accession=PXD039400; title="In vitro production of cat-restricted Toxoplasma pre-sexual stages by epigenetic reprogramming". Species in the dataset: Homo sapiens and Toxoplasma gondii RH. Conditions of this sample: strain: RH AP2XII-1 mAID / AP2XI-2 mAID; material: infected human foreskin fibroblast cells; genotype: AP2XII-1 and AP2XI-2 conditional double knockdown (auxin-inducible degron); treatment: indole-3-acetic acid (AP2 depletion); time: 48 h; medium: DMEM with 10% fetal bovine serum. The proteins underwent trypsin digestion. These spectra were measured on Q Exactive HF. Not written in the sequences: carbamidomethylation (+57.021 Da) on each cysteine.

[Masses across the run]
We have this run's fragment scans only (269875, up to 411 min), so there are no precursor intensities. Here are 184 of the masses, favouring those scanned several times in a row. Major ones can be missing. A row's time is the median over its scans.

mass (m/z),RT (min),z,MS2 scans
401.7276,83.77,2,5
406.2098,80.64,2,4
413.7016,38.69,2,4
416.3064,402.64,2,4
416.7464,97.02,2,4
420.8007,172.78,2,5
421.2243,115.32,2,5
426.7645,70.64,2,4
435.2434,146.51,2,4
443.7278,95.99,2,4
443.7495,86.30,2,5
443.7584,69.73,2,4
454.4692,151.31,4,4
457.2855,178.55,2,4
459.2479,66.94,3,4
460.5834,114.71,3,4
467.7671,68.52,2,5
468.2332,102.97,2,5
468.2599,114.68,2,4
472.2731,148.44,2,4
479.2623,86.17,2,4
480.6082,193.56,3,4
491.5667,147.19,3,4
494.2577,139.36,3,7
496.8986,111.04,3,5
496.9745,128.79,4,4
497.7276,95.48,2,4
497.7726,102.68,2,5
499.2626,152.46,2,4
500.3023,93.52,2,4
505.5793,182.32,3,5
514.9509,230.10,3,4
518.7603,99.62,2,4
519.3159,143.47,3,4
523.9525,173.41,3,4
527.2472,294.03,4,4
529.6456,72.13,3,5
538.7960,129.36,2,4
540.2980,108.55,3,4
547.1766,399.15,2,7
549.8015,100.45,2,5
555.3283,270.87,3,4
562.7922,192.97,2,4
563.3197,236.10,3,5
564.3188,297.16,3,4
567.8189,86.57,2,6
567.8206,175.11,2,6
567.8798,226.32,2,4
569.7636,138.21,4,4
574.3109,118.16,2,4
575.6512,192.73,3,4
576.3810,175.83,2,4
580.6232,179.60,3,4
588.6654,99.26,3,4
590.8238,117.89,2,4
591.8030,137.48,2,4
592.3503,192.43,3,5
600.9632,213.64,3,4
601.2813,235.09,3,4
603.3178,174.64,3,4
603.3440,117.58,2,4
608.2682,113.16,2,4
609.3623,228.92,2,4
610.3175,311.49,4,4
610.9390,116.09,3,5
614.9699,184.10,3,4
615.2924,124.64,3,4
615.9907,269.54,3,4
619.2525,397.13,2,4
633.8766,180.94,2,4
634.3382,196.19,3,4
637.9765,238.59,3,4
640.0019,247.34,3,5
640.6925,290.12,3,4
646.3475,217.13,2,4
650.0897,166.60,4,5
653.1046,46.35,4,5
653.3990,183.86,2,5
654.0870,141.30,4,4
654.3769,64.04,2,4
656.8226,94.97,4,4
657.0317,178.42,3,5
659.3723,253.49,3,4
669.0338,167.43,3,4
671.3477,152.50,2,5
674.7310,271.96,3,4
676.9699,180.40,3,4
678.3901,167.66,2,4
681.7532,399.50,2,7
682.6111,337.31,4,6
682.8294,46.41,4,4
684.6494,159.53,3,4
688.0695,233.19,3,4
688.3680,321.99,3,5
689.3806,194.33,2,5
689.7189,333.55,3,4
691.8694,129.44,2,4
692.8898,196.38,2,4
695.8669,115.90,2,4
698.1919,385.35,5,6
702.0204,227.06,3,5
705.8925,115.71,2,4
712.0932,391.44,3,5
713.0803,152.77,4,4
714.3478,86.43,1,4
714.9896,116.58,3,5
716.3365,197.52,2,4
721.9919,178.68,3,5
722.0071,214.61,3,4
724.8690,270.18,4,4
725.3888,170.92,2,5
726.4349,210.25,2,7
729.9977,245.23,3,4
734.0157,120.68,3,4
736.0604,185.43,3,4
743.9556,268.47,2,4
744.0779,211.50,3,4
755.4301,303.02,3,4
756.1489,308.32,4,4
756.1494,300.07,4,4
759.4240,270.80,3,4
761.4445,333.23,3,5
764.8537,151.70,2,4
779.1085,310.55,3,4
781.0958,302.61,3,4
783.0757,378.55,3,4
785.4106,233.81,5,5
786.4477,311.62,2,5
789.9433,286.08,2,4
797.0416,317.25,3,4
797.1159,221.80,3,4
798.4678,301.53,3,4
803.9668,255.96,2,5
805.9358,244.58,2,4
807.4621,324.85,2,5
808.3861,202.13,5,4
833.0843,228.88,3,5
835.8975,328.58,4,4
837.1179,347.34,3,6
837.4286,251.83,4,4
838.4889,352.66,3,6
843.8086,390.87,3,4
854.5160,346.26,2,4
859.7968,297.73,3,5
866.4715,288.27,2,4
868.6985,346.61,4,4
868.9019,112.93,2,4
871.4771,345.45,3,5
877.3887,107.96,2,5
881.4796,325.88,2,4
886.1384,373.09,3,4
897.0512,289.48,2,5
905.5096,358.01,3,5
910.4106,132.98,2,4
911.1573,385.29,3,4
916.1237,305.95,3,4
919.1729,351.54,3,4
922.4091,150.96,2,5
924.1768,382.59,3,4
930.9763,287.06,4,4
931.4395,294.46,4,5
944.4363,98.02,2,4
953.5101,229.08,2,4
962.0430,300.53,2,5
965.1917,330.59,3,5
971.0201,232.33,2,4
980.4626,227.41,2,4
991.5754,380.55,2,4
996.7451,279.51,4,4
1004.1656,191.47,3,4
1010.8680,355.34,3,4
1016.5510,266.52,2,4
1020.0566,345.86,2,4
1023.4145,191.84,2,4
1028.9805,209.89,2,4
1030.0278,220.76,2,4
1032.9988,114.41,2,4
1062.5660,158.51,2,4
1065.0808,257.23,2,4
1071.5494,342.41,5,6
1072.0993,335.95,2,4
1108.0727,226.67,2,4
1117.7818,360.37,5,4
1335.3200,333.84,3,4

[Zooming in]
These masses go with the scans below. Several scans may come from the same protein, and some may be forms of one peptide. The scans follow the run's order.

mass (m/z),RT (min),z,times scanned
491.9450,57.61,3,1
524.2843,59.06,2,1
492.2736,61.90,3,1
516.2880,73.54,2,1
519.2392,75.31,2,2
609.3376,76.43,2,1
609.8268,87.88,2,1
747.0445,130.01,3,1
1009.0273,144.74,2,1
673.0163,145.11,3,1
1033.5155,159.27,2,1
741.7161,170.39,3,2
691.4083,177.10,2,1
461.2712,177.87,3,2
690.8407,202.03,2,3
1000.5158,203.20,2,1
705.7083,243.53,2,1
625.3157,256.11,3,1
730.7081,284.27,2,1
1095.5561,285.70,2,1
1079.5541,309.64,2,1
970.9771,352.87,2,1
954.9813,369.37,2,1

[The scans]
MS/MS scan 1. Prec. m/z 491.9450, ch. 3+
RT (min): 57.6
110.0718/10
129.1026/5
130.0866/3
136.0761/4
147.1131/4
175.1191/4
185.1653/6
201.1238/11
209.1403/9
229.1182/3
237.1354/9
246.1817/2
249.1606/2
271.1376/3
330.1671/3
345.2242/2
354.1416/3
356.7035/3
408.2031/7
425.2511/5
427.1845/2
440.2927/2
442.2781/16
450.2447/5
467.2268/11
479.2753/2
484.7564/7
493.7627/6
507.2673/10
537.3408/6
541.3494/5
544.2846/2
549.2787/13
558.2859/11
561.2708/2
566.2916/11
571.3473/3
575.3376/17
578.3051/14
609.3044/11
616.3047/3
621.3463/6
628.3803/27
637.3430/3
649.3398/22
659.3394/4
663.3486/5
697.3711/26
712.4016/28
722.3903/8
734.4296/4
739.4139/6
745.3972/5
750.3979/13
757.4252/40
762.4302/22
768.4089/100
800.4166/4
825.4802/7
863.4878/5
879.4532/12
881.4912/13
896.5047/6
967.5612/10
Possible identities:
1. HVNGVAAIHSELVK - 99%
Source protein: Alpha-1,4 glucan phosphorylase (BN1205_094750, A0A125YFU7, Toxoplasma gondii)
Assignments: 147.11 y1; 246.18 y2; 575.34 y5; 712.40 y6; 356.70 y6^2+; 825.48 y7; 967.56 y9; 237.14 b2; 408.20 b4; 507.27 b5; 578.31 b6; 649.34 b7; 762.43 b8; 450.24 b9^2+; 493.76 b10^2+; 558.29 b11^2+; 129.10 y1-H2O; 130.09 y1-NH3; 561.27 b6-NH3; 745.40 b8-NH3; 881.49 b9-H2O; 484.76 b10-H2O^2+; 549.28 b11-H2O^2+; 209.14 a2; 479.28 a5; 621.35 a7; 734.43 a8; 330.17 internal-SEL; 354.14 internal-HSE; 467.23 internal-IHSE; 110.07 imm(H)

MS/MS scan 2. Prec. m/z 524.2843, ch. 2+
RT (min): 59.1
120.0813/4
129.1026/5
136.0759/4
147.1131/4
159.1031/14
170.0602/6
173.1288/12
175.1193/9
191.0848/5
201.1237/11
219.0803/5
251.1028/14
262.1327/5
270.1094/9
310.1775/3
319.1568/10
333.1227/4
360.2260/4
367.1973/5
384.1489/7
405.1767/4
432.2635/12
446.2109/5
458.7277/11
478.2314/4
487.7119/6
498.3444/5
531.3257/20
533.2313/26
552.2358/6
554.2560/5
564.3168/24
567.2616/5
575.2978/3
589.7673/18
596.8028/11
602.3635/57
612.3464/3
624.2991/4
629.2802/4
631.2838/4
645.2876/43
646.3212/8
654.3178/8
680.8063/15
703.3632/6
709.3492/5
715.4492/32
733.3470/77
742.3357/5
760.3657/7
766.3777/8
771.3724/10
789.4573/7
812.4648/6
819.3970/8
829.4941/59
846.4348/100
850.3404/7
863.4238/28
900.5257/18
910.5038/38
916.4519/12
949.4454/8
Possible identities:
1. M[Oxidation]ANLAVIGSR - 99%
Source protein: Alpha-1,4 glucan phosphorylase (BN1205_094750, A0A125YFU7, Toxoplasma gondii)
Assignments: 175.12 y1; 432.26 y4; 531.33 y5; 602.36 y6; 715.45 y7; 829.49 y8; 900.53 y9; 219.08 b2; 333.12 b3; 446.21 b4; 812.46 y8-NH3; 191.08 a2

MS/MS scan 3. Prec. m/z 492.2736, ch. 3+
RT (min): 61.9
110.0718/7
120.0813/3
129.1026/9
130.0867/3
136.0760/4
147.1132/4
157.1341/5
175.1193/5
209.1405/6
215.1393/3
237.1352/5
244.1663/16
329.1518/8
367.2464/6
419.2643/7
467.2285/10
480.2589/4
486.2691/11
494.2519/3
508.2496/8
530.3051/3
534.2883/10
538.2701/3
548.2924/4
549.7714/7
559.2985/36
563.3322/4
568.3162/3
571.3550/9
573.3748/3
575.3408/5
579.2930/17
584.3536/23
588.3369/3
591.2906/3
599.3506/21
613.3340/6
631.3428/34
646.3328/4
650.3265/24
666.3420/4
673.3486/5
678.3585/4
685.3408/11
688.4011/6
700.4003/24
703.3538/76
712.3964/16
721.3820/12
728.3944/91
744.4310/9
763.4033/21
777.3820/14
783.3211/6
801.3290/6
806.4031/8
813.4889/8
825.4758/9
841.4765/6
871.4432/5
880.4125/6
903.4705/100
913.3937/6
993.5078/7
Relative to scan 1, this peptide measures about 0.99 Da heavier. Shared peaks include that scan's b2, y1, y5, y6 and y7. Shifted by that mass, divided by the ion's charge: that scan's b5 to 508.25, b6 to 579.29, b7 to 650.33, b8 to 763.40, b10^2+ to 494.25.
Possible identities:
1. HVN[Deamidated]GVAAIHSELVK - 95%
Source protein: Alpha-1,4 glucan phosphorylase (BN1205_094750, A0A125YFU7, Toxoplasma gondii)
Assignments: 147.11 y1; 575.34 y5; 712.40 y6; 825.48 y7; 237.14 b2; 508.25 b5; 579.29 b6; 650.33 b7; 763.40 b8; 494.25 b10^2+; 129.10 y1-H2O; 130.09 y1-NH3; 549.77 b11-H2O^2+; 209.14 a2; 480.26 a5; 486.27 parent-H2O^3+; 110.07 imm(H)

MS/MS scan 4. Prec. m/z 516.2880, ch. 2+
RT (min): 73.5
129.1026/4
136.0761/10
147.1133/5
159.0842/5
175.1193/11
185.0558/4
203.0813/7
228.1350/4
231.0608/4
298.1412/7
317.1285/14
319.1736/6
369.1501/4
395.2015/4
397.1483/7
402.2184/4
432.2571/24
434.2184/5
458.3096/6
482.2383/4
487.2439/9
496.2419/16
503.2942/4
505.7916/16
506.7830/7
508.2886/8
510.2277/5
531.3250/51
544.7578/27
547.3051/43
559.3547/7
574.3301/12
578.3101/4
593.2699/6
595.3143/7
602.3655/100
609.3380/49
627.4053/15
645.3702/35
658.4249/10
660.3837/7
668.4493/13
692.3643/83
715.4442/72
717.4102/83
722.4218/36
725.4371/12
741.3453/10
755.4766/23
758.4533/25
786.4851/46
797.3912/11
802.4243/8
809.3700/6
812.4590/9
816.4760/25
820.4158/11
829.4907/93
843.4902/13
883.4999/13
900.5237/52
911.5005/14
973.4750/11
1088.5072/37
Relative to scan 2, this peptide measures about 15.99 Da lighter. Shared peaks include scan 2's y1, y4, y5, y6, y7, y8 and y9. Shifted by that mass: that scan's b3 to 317.13.
Possible identities:
1. MANLAVIGSR - 99%
Source protein: Alpha-1,4 glucan phosphorylase (BN1205_094750, A0A125YFU7, Toxoplasma gondii)
Assignments: 175.12 y1; 319.17 y3; 432.26 y4; 531.33 y5; 602.37 y6; 715.44 y7; 829.49 y8; 900.52 y9; 317.13 b3; 812.46 y8-NH3; 883.50 y9-NH3

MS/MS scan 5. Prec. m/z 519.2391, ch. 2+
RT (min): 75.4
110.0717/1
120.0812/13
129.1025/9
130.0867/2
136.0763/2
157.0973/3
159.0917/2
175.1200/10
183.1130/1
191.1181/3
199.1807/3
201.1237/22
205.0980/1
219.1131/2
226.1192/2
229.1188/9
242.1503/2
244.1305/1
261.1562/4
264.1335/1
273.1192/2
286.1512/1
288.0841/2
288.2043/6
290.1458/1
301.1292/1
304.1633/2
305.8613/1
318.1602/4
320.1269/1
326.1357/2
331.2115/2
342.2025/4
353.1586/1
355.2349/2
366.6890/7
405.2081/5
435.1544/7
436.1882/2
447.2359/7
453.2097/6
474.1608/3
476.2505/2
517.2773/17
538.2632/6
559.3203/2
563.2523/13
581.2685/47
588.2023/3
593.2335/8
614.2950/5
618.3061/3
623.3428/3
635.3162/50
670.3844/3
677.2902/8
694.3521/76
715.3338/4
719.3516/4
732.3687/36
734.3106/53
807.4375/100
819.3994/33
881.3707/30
Possible identities:
1. GVFGDDWNK - 99%
Source protein: Alpha-1,4 glucan phosphorylase (BN1205_094750, A0A125YFU7, Toxoplasma gondii)
Assignments: 261.16 y2; 447.24 y3; 677.29 y5; 734.31 y6; 157.10 b2; 304.16 b3; 130.09 y1-NH3; 244.13 y2-NH3; 273.12 y4-NH3^2+; 129.10 a2; 288.08 internal-GDD; 320.13 internal-FGD; 435.15 internal-FGDD; 474.16 internal-GDDW; 120.08 imm(F); 159.09 imm(W)
Further peaks fit a co-eluting peptide: DILIQYDR (2+, m/z 518.28): 175.12 y1; 229.12 b2; 290.15 y2; 342.20 b3; 453.21 y3; 581.27 y4; 694.35 y5; 807.44 y6

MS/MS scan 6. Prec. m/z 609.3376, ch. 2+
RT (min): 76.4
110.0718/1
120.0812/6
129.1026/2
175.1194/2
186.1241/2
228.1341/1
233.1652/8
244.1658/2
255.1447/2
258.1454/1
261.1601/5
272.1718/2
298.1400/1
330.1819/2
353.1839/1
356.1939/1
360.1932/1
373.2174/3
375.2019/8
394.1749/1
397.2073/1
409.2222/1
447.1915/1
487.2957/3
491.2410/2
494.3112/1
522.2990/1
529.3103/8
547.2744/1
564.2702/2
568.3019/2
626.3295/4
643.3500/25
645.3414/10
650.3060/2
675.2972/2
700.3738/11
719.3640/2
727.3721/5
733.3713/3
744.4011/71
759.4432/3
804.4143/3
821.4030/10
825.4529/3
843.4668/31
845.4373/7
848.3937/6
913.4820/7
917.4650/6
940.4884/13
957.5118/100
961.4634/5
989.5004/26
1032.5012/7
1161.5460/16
Possible identities:
1. FLNVTNGVTPR - 99%
Source protein: Alpha-1,4 glucan phosphorylase (BN1205_094750, A0A125YFU7, Toxoplasma gondii)
Assignments: 175.12 y1; 272.17 y2; 373.22 y3; 529.31 y5; 643.35 y6; 744.40 y7; 843.47 y8; 957.51 y9; 261.16 b2; 375.20 b3; 255.14 y2-NH3; 356.19 y3-NH3; 626.33 y6-NH3; 727.37 y7-NH3; 825.45 y8-H2O; 940.49 y9-NH3; 233.17 a2; 228.13 internal-LN; 258.15 internal-GVT; 120.08 imm(F)

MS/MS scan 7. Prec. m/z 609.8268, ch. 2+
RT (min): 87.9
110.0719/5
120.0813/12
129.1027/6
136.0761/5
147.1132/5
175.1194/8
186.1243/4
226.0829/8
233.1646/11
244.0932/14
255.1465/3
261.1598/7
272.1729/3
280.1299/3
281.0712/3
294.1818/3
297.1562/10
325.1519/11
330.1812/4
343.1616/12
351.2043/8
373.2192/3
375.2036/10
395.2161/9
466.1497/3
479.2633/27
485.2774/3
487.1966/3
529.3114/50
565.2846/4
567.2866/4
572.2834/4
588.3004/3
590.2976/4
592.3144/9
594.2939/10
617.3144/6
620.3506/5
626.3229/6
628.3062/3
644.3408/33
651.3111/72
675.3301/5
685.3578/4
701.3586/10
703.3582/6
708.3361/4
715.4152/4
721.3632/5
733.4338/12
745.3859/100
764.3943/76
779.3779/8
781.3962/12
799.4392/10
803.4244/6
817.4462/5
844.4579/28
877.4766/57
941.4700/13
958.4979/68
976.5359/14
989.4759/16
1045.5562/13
Compared with scan 6, this peptide measures about 0.98 Da heavier. The peaks in common include that scan's b2, b3, y1, y2, y3 and y5. Shifted by that mass: scan 6's y6 to 644.34, y7 to 745.39, y8 to 844.46, y9 to 958.50.
Possible identities:
1. FLNVTN[Deamidated]GVTPR - 99%
Source protein: Alpha-1,4 glucan phosphorylase (BN1205_094750, A0A125YFU7, Toxoplasma gondii)
Assignments: 175.12 y1; 272.17 y2; 373.22 y3; 529.31 y5; 644.34 y6; 745.39 y7; 844.46 y8; 958.50 y9; 261.16 b2; 375.20 b3; 255.15 y2-NH3; 626.32 y6-H2O; 941.47 y9-NH3; 233.16 a2; 120.08 imm(F)

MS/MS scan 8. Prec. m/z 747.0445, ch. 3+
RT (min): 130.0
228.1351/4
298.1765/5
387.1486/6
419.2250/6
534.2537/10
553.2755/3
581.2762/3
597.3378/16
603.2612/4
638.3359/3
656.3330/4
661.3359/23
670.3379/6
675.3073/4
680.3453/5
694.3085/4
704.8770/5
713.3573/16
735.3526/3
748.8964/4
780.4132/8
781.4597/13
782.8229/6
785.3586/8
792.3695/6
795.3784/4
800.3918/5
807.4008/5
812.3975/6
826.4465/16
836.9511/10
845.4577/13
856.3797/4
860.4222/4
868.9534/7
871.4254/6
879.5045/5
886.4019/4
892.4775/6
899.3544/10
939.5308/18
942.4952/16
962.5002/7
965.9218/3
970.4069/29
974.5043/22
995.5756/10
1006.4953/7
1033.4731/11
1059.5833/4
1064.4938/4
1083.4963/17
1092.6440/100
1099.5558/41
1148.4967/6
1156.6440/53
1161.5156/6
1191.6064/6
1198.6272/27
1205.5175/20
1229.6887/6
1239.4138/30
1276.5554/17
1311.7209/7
Possible identities:
1. VQM[Oxidation]QLNDTHPTIAIPELM[Oxidation]R - 90%
Source protein: Alpha-1,4 glucan phosphorylase (BN1205_094750, A0A125YFU7, Toxoplasma gondii)
Assignments: 661.34 y5; 845.46 y7; 1059.58 y9; 1156.64 y10; 812.40 y14^2+; 868.95 y15^2+; 1006.50 y17^2+; 228.14 b2; 1083.50 b9; 597.34 y5-CH4SO; 781.46 y7-CH4SO; 1092.64 y10-CH4SO; 638.34 y11-H2O^2+; 780.41 y14-CH4SO^2+; 974.50 y17-CH4SO^2+

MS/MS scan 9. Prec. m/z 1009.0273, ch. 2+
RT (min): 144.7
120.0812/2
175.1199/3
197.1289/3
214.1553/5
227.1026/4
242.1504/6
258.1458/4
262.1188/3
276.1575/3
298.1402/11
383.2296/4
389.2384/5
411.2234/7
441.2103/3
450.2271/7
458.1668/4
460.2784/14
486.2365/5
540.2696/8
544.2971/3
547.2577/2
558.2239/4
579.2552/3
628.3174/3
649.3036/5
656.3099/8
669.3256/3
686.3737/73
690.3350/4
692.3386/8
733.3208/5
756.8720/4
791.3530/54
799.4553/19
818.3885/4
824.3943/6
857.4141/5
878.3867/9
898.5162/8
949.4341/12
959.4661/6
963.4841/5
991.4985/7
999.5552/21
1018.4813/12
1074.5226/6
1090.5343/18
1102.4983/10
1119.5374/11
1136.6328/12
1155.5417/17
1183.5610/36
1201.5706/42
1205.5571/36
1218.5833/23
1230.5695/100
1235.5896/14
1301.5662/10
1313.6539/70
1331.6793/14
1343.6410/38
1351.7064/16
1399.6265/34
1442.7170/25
Possible identities:
1. QIFNYTNHTVLPEALEK - 99%
Source protein: Alpha-1,4 glucan phosphorylase (BN1205_094750, A0A125YFU7, Toxoplasma gondii)
Assignments: 276.16 y2; 389.24 y3; 460.28 y4; 686.37 y6; 799.46 y7; 898.52 y8; 999.56 y9; 1136.63 y10; 1351.71 y12; 242.15 b2; 1018.48 b8; 1119.54 b9; 1218.58 b10; 1331.68 b11; 258.15 y2-H2O; 486.24 b4-NH3; 649.30 b5-NH3; 1102.50 b9-NH3; 1201.57 b10-NH3; 1313.65 b11-H2O; 214.16 a2; 227.10 internal-PE; 262.12 internal-FN; 298.14 internal-PEA; 411.22 internal-LPEA; 540.27 internal-PEALE; 120.08 imm(F)

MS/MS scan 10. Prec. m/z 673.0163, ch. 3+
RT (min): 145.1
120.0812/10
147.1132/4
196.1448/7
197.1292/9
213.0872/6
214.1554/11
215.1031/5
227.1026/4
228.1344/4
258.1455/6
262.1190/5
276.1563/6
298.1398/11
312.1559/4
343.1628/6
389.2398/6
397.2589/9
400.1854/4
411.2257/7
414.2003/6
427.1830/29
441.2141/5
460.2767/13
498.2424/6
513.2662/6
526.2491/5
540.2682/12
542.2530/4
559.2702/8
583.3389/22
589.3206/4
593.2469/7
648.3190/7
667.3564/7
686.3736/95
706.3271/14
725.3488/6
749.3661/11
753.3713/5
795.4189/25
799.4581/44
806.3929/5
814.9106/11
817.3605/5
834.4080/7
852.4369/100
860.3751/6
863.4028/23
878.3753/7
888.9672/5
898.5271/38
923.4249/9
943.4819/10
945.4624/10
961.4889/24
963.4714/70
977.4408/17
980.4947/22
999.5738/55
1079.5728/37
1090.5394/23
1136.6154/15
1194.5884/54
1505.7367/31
Same neutral mass as scan 9, at another charge and at about the same time. The peaks in common include scan 9's y2, y3, y4, y6, y7, y8 and y9.
Possible identities:
1. QIFNYTNHTVLPEALEK - 90%
Source protein: Alpha-1,4 glucan phosphorylase (BN1205_094750, A0A125YFU7, Toxoplasma gondii)
Assignments: 147.11 y1; 276.16 y2; 389.24 y3; 460.28 y4; 589.32 y5; 686.37 y6; 799.46 y7; 898.53 y8; 999.57 y9; 814.91 b14^2+; 258.15 y2-H2O; 667.36 y12-H2O^2+; 648.32 b5-H2O; 749.37 b6-H2O; 863.40 b7-H2O; 806.39 b14-NH3^2+; 214.16 a2; 298.14 internal-PEA; 411.23 internal-LPEA; 540.27 internal-PEALE; 120.08 imm(F)
Further peaks fit a co-eluting peptide: VDINAPDVDVQGPDWHLK (3+, m/z 673.34): 215.10 b2; 397.26 y3; 513.27 b5; 583.34 y4; 725.35 b7; 795.42 y6; 852.44 y7; 980.49 y8; 1079.57 y9; 1194.59 y10; 1505.74 y13

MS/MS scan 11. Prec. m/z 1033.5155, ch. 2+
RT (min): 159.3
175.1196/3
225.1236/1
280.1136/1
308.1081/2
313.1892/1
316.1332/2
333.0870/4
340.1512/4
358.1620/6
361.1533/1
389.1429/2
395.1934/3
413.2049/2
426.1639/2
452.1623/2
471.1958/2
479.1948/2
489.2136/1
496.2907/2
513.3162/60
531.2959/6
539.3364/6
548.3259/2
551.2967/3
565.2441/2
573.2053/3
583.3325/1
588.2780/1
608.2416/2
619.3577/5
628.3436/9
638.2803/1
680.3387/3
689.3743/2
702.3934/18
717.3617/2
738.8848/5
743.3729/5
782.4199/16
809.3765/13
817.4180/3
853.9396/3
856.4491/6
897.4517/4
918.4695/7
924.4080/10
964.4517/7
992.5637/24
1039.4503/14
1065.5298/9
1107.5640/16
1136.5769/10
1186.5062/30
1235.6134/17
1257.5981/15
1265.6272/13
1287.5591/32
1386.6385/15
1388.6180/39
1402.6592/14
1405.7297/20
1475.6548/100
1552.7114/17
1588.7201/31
Possible identities:
1. ELDMVAGLQNHIDDPQLR isolated at M+2 - 99%
Source protein: Alpha-1,4 glucan phosphorylase (BN1205_094750, A0A125YFU7, Toxoplasma gondii)
Assignments: 175.12 y1; 513.32 y4; 628.34 y5; 743.37 y6; 856.45 y7; 1107.56 y9; 1235.61 y10; 1405.73 y12; 738.88 y13^2+; 853.94 y15^2+; 358.16 b3; 588.28 b5; 496.29 y4-NH3; 225.12 b2-H2O; 340.15 b3-H2O; 471.20 b4-H2O

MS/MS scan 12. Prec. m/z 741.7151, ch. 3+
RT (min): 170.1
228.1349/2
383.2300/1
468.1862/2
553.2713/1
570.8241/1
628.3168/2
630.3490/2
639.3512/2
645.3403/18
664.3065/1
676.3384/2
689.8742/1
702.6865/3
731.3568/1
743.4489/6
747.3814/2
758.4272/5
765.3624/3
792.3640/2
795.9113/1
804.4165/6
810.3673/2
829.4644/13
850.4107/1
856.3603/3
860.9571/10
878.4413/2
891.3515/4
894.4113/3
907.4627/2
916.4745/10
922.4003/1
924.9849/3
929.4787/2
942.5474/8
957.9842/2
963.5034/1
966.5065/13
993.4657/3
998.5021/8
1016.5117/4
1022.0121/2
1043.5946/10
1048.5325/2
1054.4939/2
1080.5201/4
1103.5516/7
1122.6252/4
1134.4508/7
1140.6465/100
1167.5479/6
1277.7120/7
Relative to scan 8, this peptide measures about 15.99 Da lighter. Shared peaks include that scan's b2. Moved by the same mass, divided by the ion's charge: that scan's y5 to 645.34, y7 to 829.46, y9 to 1043.59, y10 to 1140.65, y14^2+ to 804.42.
Possible identities:
1. VQM[Oxidation]QLNDTHPTIAIPELMR - 99%
Source protein: Alpha-1,4 glucan phosphorylase (BN1205_094750, A0A125YFU7, Toxoplasma gondii)
Assignments: 645.34 y5; 758.43 y6; 829.46 y7; 942.55 y8; 1043.59 y9; 1140.65 y10; 570.82 y10^2+; 1277.71 y11; 639.35 y11^2+; 689.87 y12^2+; 747.38 y13^2+; 804.42 y14^2+; 860.96 y15^2+; 924.98 y16^2+; 998.50 y17^2+; 228.13 b2; 628.32 y5-NH3; 1122.63 y10-H2O; 630.35 y11-H2O^2+; 795.91 y14-NH3^2+; 916.47 y16-NH3^2+; 966.51 y17-CH4SO^2+; 1016.51 b18-NH3^2+; 383.23 internal-PTIA; 468.19 internal-NDTH

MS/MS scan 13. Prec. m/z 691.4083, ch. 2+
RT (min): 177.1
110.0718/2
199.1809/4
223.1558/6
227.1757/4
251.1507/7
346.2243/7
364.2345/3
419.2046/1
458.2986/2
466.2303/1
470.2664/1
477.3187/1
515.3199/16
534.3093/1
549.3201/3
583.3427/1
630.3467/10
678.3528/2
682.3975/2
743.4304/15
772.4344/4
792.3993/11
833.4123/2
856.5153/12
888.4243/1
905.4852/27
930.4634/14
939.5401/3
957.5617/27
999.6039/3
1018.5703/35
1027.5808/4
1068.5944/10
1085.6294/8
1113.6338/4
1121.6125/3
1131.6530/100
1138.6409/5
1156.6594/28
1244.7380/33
Possible identities:
1. HLLIINEINFR - 90%
Source protein: Alpha-1,4 glucan phosphorylase (BN1205_094750, A0A125YFU7, Toxoplasma gondii)
Assignments: 549.32 y4; 678.35 y5; 792.40 y6; 905.49 y7; 1018.57 y8; 1131.65 y9; 1244.74 y10; 251.15 b2; 364.23 b3; 477.32 b4; 419.20 y3-NH3; 1113.63 y9-H2O; 346.22 b3-H2O; 223.16 a2; 682.40 parent-H2O^2+; 110.07 imm(H)
Further peaks fit a co-eluting peptide: LLAQTLLDGPTLK (2+, m/z 691.92): 227.18 b2; 458.30 y4; 515.32 y5; 630.35 y6; 743.43 y7; 856.52 y8; 957.56 y9; 1156.66 y11

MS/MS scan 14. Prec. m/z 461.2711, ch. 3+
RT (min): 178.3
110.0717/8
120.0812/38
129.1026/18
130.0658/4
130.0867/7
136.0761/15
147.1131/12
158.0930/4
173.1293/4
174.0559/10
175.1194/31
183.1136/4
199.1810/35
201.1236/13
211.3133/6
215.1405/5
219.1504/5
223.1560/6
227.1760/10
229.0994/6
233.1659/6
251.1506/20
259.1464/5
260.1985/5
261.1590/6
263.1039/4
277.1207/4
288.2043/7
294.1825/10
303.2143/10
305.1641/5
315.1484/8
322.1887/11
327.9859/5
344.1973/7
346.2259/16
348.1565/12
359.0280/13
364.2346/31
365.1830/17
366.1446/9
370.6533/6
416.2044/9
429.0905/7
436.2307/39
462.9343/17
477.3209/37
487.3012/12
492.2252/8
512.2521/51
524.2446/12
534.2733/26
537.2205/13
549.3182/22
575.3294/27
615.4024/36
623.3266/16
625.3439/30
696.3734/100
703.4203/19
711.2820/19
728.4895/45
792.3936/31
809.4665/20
Same neutral mass as scan 13, in a different charge state. Recurring here: that scan's b2, b3, b4, y4 and y6.
Possible identities:
1. HLLIINEINFR - 99%
Source protein: Alpha-1,4 glucan phosphorylase (BN1205_094750, A0A125YFU7, Toxoplasma gondii)
Assignments: 175.12 y1; 322.19 y2; 436.23 y3; 549.32 y4; 792.39 y6; 251.15 b2; 364.23 b3; 477.32 b4; 158.09 y1-NH3; 305.16 y2-NH3; 346.23 b3-H2O; 223.16 a2; 110.07 imm(H); 120.08 imm(F)

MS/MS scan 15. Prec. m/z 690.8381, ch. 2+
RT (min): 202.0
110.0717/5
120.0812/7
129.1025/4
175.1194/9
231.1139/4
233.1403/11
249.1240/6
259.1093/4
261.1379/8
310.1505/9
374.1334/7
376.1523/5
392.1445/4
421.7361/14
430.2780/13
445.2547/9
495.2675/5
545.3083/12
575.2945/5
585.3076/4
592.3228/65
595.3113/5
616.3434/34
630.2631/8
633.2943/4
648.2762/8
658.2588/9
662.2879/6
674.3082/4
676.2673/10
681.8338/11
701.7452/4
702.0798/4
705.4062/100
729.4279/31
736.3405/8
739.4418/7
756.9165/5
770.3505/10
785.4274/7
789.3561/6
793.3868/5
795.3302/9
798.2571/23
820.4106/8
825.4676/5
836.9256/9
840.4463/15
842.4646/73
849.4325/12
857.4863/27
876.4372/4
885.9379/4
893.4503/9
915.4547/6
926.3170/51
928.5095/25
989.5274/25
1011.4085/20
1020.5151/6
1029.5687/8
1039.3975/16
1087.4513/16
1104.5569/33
Possible identities:
1. EFDFHLFNVGR - 99%
Source protein: Alpha-1,4 glucan phosphorylase (BN1205_094750, A0A125YFU7, Toxoplasma gondii)
Assignments: 175.12 y1; 445.25 y4; 592.32 y5; 705.41 y6; 842.46 y7; 421.74 y7^2+; 989.53 y8; 495.27 y8^2+; 1104.56 y9; 392.14 b3; 676.27 b5; 789.36 b6; 575.29 y5-NH3; 259.11 b2-H2O; 374.13 b3-H2O; 658.26 b5-H2O; 249.12 a2; 648.28 a5; 681.83 parent-H2O^2+; 110.07 imm(H); 120.08 imm(F)

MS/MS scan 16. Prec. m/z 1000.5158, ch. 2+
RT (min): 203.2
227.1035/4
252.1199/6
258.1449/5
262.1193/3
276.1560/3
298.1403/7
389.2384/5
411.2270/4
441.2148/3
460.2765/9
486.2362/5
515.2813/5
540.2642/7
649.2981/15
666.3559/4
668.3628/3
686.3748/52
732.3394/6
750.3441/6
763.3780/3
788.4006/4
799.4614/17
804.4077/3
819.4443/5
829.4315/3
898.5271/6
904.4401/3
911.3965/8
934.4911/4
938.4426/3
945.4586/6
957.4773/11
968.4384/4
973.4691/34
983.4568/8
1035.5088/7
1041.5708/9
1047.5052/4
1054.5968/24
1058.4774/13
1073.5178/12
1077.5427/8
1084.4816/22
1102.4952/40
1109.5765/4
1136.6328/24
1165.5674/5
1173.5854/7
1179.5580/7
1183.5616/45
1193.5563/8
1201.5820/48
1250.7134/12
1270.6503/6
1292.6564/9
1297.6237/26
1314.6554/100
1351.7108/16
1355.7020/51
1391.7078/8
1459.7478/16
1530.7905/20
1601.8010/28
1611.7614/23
Relative to scan 10, this peptide measures about 17.01 Da lighter. Shared peaks include scan 10's y2, y3, y4, y6, y7 and y8.
Possible identities:
1. [Gln->pyro-Glu]-QIFNYTNHTVLPEALEK - 99%
Source protein: Alpha-1,4 glucan phosphorylase (BN1205_094750, A0A125YFU7, Toxoplasma gondii)
Assignments: 276.16 y2; 389.24 y3; 460.28 y4; 686.37 y6; 799.46 y7; 898.53 y8; 1136.63 y10; 1351.71 y12; 486.24 b4; 649.30 b5; 750.34 b6; 1102.50 b9; 1201.58 b10; 1314.66 b11; 1611.76 b14; 258.14 y2-H2O; 668.36 y6-H2O; 732.34 b6-H2O; 1084.48 b9-H2O; 1183.56 b10-H2O; 1297.62 b11-NH3; 227.10 internal-PE; 262.12 internal-FN; 298.14 internal-PEA; 411.23 internal-LPEA; 540.26 internal-PEALE

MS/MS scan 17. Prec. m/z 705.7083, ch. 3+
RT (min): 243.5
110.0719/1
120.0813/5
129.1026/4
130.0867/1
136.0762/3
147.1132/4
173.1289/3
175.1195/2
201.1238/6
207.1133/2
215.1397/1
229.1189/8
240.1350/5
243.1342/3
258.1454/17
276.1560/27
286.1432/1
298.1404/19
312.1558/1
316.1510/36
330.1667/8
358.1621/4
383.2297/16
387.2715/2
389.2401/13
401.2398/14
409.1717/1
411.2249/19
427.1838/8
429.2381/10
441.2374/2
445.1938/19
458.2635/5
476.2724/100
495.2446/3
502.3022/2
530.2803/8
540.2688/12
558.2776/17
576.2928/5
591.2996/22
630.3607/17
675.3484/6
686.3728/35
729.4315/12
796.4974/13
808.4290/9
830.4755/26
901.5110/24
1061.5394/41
Possible identities:
1. LKQQYFFVCATVQDVLR - 99%
Source protein: Alpha-1,4 glucan phosphorylase (BN1205_094750, A0A125YFU7, Toxoplasma gondii)
Assignments: 175.12 y1; 387.27 y3; 502.30 y4; 630.36 y5; 729.43 y6; 830.48 y7; 901.51 y8; 1061.54 y9; 808.43 b6; 120.08 imm(F); 136.08 imm(Y)

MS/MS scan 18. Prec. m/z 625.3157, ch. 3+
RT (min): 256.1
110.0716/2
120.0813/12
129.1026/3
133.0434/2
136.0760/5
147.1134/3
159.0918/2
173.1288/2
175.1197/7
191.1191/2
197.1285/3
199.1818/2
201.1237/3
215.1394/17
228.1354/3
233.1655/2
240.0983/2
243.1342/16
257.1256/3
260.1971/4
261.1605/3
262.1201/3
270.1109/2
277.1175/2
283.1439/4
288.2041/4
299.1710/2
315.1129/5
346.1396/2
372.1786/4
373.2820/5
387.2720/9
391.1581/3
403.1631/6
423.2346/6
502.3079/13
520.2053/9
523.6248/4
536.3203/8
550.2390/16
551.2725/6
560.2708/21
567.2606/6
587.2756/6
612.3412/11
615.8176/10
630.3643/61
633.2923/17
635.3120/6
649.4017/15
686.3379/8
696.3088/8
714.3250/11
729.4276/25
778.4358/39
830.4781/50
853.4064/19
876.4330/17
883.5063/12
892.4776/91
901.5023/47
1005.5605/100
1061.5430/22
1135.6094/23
Against scan 17, this peptide measures about 241.18 Da lighter. Shared peaks include scan 17's y1, y3, y4, y5, y6, y7, y8 and y9. Shifted by that mass: that scan's b6 to 567.26 (b4 here).
Possible identities:
1. QQYFFVCATVQDVLR - 99%
Source protein: Alpha-1,4 glucan phosphorylase (BN1205_094750, A0A125YFU7, Toxoplasma gondii)
Assignments: 175.12 y1; 288.20 y2; 387.27 y3; 502.31 y4; 630.36 y5; 729.43 y6; 830.48 y7; 901.50 y8; 1061.54 y9; 257.13 b2; 567.26 b4; 714.33 b5; 612.34 y5-H2O; 883.51 y8-H2O; 240.10 b2-NH3; 403.16 b3-NH3; 550.24 b4-NH3; 696.31 b5-H2O; 120.08 imm(F); 133.04 imm(C(cam)); 136.08 imm(Y)
Further peaks fit a co-eluting peptide: LEINFEELLK (2+, m/z 624.35): 147.11 y1; 243.13 b2; 260.20 y2; 373.28 y3; 778.44 y6; 892.48 y7; 1005.56 y8

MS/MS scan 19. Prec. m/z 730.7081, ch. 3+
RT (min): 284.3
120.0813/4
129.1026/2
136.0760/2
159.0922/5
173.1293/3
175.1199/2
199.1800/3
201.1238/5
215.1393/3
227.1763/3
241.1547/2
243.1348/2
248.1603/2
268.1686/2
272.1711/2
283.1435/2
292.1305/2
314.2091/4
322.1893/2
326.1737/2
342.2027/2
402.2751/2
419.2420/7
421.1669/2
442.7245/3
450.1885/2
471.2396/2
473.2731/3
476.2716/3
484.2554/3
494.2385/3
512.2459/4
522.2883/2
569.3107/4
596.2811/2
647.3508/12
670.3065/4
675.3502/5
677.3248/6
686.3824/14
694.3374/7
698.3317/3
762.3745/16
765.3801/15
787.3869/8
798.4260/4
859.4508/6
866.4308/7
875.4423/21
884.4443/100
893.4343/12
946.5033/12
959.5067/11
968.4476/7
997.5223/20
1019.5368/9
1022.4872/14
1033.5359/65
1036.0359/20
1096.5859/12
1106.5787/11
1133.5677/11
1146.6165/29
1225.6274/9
Possible identities:
1. ILLDVEGLEWEQAW[Dioxidation]DLTK - 40%
Source protein: Alpha-1,4 glucan phosphorylase (BN1205_094750, A0A125YFU7, Toxoplasma gondii), if the peptide is right
Assignments: 248.16 y2; 476.27 y4; 694.34 y5; 765.38 y6; 893.43 y7; 1022.49 y8; 227.18 b2; 129.10 y1-H2O; 677.32 y5-NH3; 875.44 y7-H2O; 596.28 y9-NH3^2+; 199.18 a2; 159.09 imm(W)

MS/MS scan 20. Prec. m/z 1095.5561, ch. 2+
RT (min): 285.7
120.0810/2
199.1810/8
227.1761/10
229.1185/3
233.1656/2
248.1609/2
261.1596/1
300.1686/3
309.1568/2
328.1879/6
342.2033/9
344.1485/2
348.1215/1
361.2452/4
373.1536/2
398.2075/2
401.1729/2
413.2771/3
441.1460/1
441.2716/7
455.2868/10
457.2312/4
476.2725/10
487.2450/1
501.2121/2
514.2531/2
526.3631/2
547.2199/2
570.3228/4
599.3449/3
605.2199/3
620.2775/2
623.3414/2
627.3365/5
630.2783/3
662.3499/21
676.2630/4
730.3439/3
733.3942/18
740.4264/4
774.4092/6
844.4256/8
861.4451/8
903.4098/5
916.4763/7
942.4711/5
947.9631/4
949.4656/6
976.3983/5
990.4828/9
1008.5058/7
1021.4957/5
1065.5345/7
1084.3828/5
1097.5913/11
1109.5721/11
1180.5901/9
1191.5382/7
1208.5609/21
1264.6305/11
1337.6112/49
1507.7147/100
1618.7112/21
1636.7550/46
Possible identities:
1. ILLDVEGLEW[Dioxidation]EQAWDLTK - 90%
Source protein: Alpha-1,4 glucan phosphorylase (BN1205_094750, A0A125YFU7, Toxoplasma gondii)
Assignments: 248.16 y2; 361.25 y3; 476.27 y4; 662.35 y5; 733.39 y6; 861.45 y7; 990.48 y8; 1208.56 y9; 1337.61 y10; 1507.71 y12; 1636.76 y13; 227.18 b2; 455.29 b4; 740.43 b7; 844.43 y7-NH3; 1191.54 y9-NH3; 199.18 a2; 229.12 internal-LD; 328.19 internal-LDV; 342.20 internal-LLD; 344.15 internal-DVE; 348.12 internal-EW[Dioxidation]; 373.15 internal-AWD; 441.27 internal-LLDV; 457.23 internal-LDVE; 501.21 internal-QAWD; 547.22 internal-W[Dioxidation]EQA; 605.22 internal-EW[Dioxidation]EQ

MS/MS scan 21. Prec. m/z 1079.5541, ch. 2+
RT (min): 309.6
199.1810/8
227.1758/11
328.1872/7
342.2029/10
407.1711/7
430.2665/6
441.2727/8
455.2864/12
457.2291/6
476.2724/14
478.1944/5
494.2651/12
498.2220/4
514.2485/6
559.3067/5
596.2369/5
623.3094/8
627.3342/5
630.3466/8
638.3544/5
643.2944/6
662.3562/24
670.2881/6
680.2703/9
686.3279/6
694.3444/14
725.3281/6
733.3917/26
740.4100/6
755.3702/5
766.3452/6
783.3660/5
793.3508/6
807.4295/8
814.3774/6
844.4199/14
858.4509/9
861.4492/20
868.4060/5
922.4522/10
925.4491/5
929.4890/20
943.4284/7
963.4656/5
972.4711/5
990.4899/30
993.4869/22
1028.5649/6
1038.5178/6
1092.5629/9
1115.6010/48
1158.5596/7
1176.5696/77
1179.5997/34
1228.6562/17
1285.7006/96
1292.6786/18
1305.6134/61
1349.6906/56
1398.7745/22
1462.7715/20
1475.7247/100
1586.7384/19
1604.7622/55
Against scan 20, the neutral mass is about 32.00 Da lighter. Recurring here: that scan's b2, b4, y4, y5, y6, y7 and y8. Moved by the same mass: scan 20's y9 to 1176.57, y10 to 1305.61, y12 to 1475.72, y13 to 1604.76.
Possible identities:
1. ILLDVEGLEWEQAWDLTK - 90%
Source protein: Alpha-1,4 glucan phosphorylase (BN1205_094750, A0A125YFU7, Toxoplasma gondii)
Assignments: 476.27 y4; 662.36 y5; 733.39 y6; 861.45 y7; 990.49 y8; 1176.57 y9; 1305.61 y10; 1475.72 y12; 1604.76 y13; 227.18 b2; 455.29 b4; 844.42 y7-NH3; 972.47 y8-H2O; 1158.56 y9-H2O; 1586.74 y13-H2O; 199.18 a2; 328.19 internal-LDV; 342.20 internal-LLD; 441.27 internal-LLDV; 457.23 internal-LDVE

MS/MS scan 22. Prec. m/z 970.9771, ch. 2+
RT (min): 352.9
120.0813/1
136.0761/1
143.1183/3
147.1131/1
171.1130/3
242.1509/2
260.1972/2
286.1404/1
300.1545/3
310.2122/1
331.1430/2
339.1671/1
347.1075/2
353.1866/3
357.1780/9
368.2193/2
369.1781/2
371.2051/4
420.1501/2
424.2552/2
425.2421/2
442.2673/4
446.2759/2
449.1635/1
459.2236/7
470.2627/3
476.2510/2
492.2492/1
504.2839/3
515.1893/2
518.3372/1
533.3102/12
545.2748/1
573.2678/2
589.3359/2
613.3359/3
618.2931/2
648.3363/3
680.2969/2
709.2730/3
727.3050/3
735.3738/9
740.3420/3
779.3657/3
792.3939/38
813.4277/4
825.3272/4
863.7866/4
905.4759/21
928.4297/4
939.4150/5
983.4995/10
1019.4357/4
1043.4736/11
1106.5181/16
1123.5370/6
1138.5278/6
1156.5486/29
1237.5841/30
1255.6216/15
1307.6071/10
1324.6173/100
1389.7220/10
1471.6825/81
Possible identities:
1. GLADLFSNW[Dioxidation]LGSDSWLK - 90%
Source protein: Alpha-1,4 glucan phosphorylase (BN1205_094750, A0A125YFU7, Toxoplasma gondii)
Assignments: 147.11 y1; 260.20 y2; 446.28 y3; 533.31 y4; 648.34 y5; 735.37 y6; 792.39 y7; 905.48 y8; 1123.54 y9; 1237.58 y10; 1324.62 y11; 1471.68 y12; 171.11 b2; 242.15 b3; 357.18 b4; 470.26 b5; 1106.52 y9-NH3; 1307.61 y11-NH3; 339.17 b4-H2O; 143.12 a2; 442.27 a5; 300.15 internal-LAD; 420.15 internal-SNW[Dioxidation]; 120.08 imm(F)

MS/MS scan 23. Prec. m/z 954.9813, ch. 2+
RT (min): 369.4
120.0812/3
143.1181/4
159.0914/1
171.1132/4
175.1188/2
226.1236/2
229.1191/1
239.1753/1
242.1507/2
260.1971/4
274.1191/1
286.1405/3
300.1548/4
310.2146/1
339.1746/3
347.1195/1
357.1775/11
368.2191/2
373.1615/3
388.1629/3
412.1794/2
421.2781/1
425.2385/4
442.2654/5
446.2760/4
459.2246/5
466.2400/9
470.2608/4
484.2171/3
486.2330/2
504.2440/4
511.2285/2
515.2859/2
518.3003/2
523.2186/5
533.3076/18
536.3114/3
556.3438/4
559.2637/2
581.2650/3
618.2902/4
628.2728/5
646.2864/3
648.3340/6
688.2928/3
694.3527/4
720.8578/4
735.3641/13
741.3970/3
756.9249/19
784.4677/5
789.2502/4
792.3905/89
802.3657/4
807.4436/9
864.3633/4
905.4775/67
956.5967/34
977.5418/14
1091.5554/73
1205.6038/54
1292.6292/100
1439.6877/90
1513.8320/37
Compared with scan 22, the neutral mass is about 31.99 Da lighter. Recurring here: scan 22's b5, y2, y3, y4, y5, y6, y7 and y8. Moved by the same mass: scan 22's y9 to 1091.56, y10 to 1205.60, y11 to 1292.63, y12 to 1439.69.
Possible identities:
1. GLADLFSNWLGSDSWLK - 99%
Source protein: Alpha-1,4 glucan phosphorylase (BN1205_094750, A0A125YFU7, Toxoplasma gondii)
Assignments: 260.20 y2; 446.28 y3; 533.31 y4; 648.33 y5; 735.36 y6; 792.39 y7; 905.48 y8; 1091.56 y9; 1205.60 y10; 1292.63 y11; 1439.69 y12; 171.11 b2; 242.15 b3; 357.18 b4; 470.26 b5; 143.12 a2; 442.27 a5; 229.12 internal-DL; 274.12 internal-SW; 300.15 internal-LAD; 347.12 internal-GSDS; 388.16 internal-SNW; 120.08 imm(F); 159.09 imm(W)
Further peaks fit a co-eluting peptide: SNDPQM[Oxidation]VAENFVPPLLDAVLIDYQR (3+, m/z 954.15): 175.12 y1; 466.24 y3; 581.27 y4; 694.35 y5; 977.54 y8

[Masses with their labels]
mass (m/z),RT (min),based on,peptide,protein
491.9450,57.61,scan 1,HVNGVAAIHSELVK,"Alpha-1,4 glucan phosphorylase (A0A125YFU7)"
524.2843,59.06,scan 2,M[Oxidation]ANLAVIGSR,"Alpha-1,4 glucan phosphorylase (A0A125YFU7)"
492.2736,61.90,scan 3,HVN[Deamidated]GVAAIHSELVK,"Alpha-1,4 glucan phosphorylase (A0A125YFU7)"
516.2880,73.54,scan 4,MANLAVIGSR,"Alpha-1,4 glucan phosphorylase (A0A125YFU7)"
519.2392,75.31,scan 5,GVFGDDWNK,"Alpha-1,4 glucan phosphorylase (A0A125YFU7)"
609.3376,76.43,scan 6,FLNVTNGVTPR,"Alpha-1,4 glucan phosphorylase (A0A125YFU7)"
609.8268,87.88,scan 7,FLNVTN[Deamidated]GVTPR,"Alpha-1,4 glucan phosphorylase (A0A125YFU7)"
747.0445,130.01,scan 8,VQM[Oxidation]QLNDTHPTIAIPELM[Oxidation]R,"Alpha-1,4 glucan phosphorylase (A0A125YFU7)"
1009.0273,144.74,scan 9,QIFNYTNHTVLPEALEK,"Alpha-1,4 glucan phosphorylase (A0A125YFU7)"
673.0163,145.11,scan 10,QIFNYTNHTVLPEALEK,"Alpha-1,4 glucan phosphorylase (A0A125YFU7)"
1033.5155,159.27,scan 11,ELDMVAGLQNHIDDPQLR isolated at M+2,"Alpha-1,4 glucan phosphorylase (A0A125YFU7)"
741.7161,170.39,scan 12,VQM[Oxidation]QLNDTHPTIAIPELMR,"Alpha-1,4 glucan phosphorylase (A0A125YFU7)"
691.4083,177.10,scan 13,HLLIINEINFR,"Alpha-1,4 glucan phosphorylase (A0A125YFU7)"
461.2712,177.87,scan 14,HLLIINEINFR,"Alpha-1,4 glucan phosphorylase (A0A125YFU7)"
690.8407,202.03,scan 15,EFDFHLFNVGR,"Alpha-1,4 glucan phosphorylase (A0A125YFU7)"
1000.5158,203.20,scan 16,[Gln->pyro-Glu]-QIFNYTNHTVLPEALEK,"Alpha-1,4 glucan phosphorylase (A0A125YFU7)"
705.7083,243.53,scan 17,LKQQYFFVCATVQDVLR,"Alpha-1,4 glucan phosphorylase (A0A125YFU7)"
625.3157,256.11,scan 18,QQYFFVCATVQDVLR,"Alpha-1,4 glucan phosphorylase (A0A125YFU7)"
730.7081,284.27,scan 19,ILLDVEGLEWEQAW[Dioxidation]DLTK (only a guess),"Alpha-1,4 glucan phosphorylase (A0A125YFU7), if the peptide is right"
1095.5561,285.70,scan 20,ILLDVEGLEW[Dioxidation]EQAWDLTK,"Alpha-1,4 glucan phosphorylase (A0A125YFU7)"
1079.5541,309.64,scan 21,ILLDVEGLEWEQAWDLTK,"Alpha-1,4 glucan phosphorylase (A0A125YFU7)"
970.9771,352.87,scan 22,GLADLFSNW[Dioxidation]LGSDSWLK,"Alpha-1,4 glucan phosphorylase (A0A125YFU7)"
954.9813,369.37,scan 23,GLADLFSNWLGSDSWLK,"Alpha-1,4 glucan phosphorylase (A0A125YFU7)"

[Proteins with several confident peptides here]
- Scans 1, 2, 3, 4, 5, 6, 7, 8, 9, 10, 11, 12, 13, 14, 15, 16, 17, 18, 20, 21, 22 and 23: 13 peptides of Alpha-1,4 glucan phosphorylase (BN1205_094750, A0A125YFU7, Toxoplasma gondii). These scans cover residues 300-310, 342-358, 375-428, 441-451, 458-466, 483-506, 526-536 and 545-579 of its 913 residues. Scan 19 may belong here too.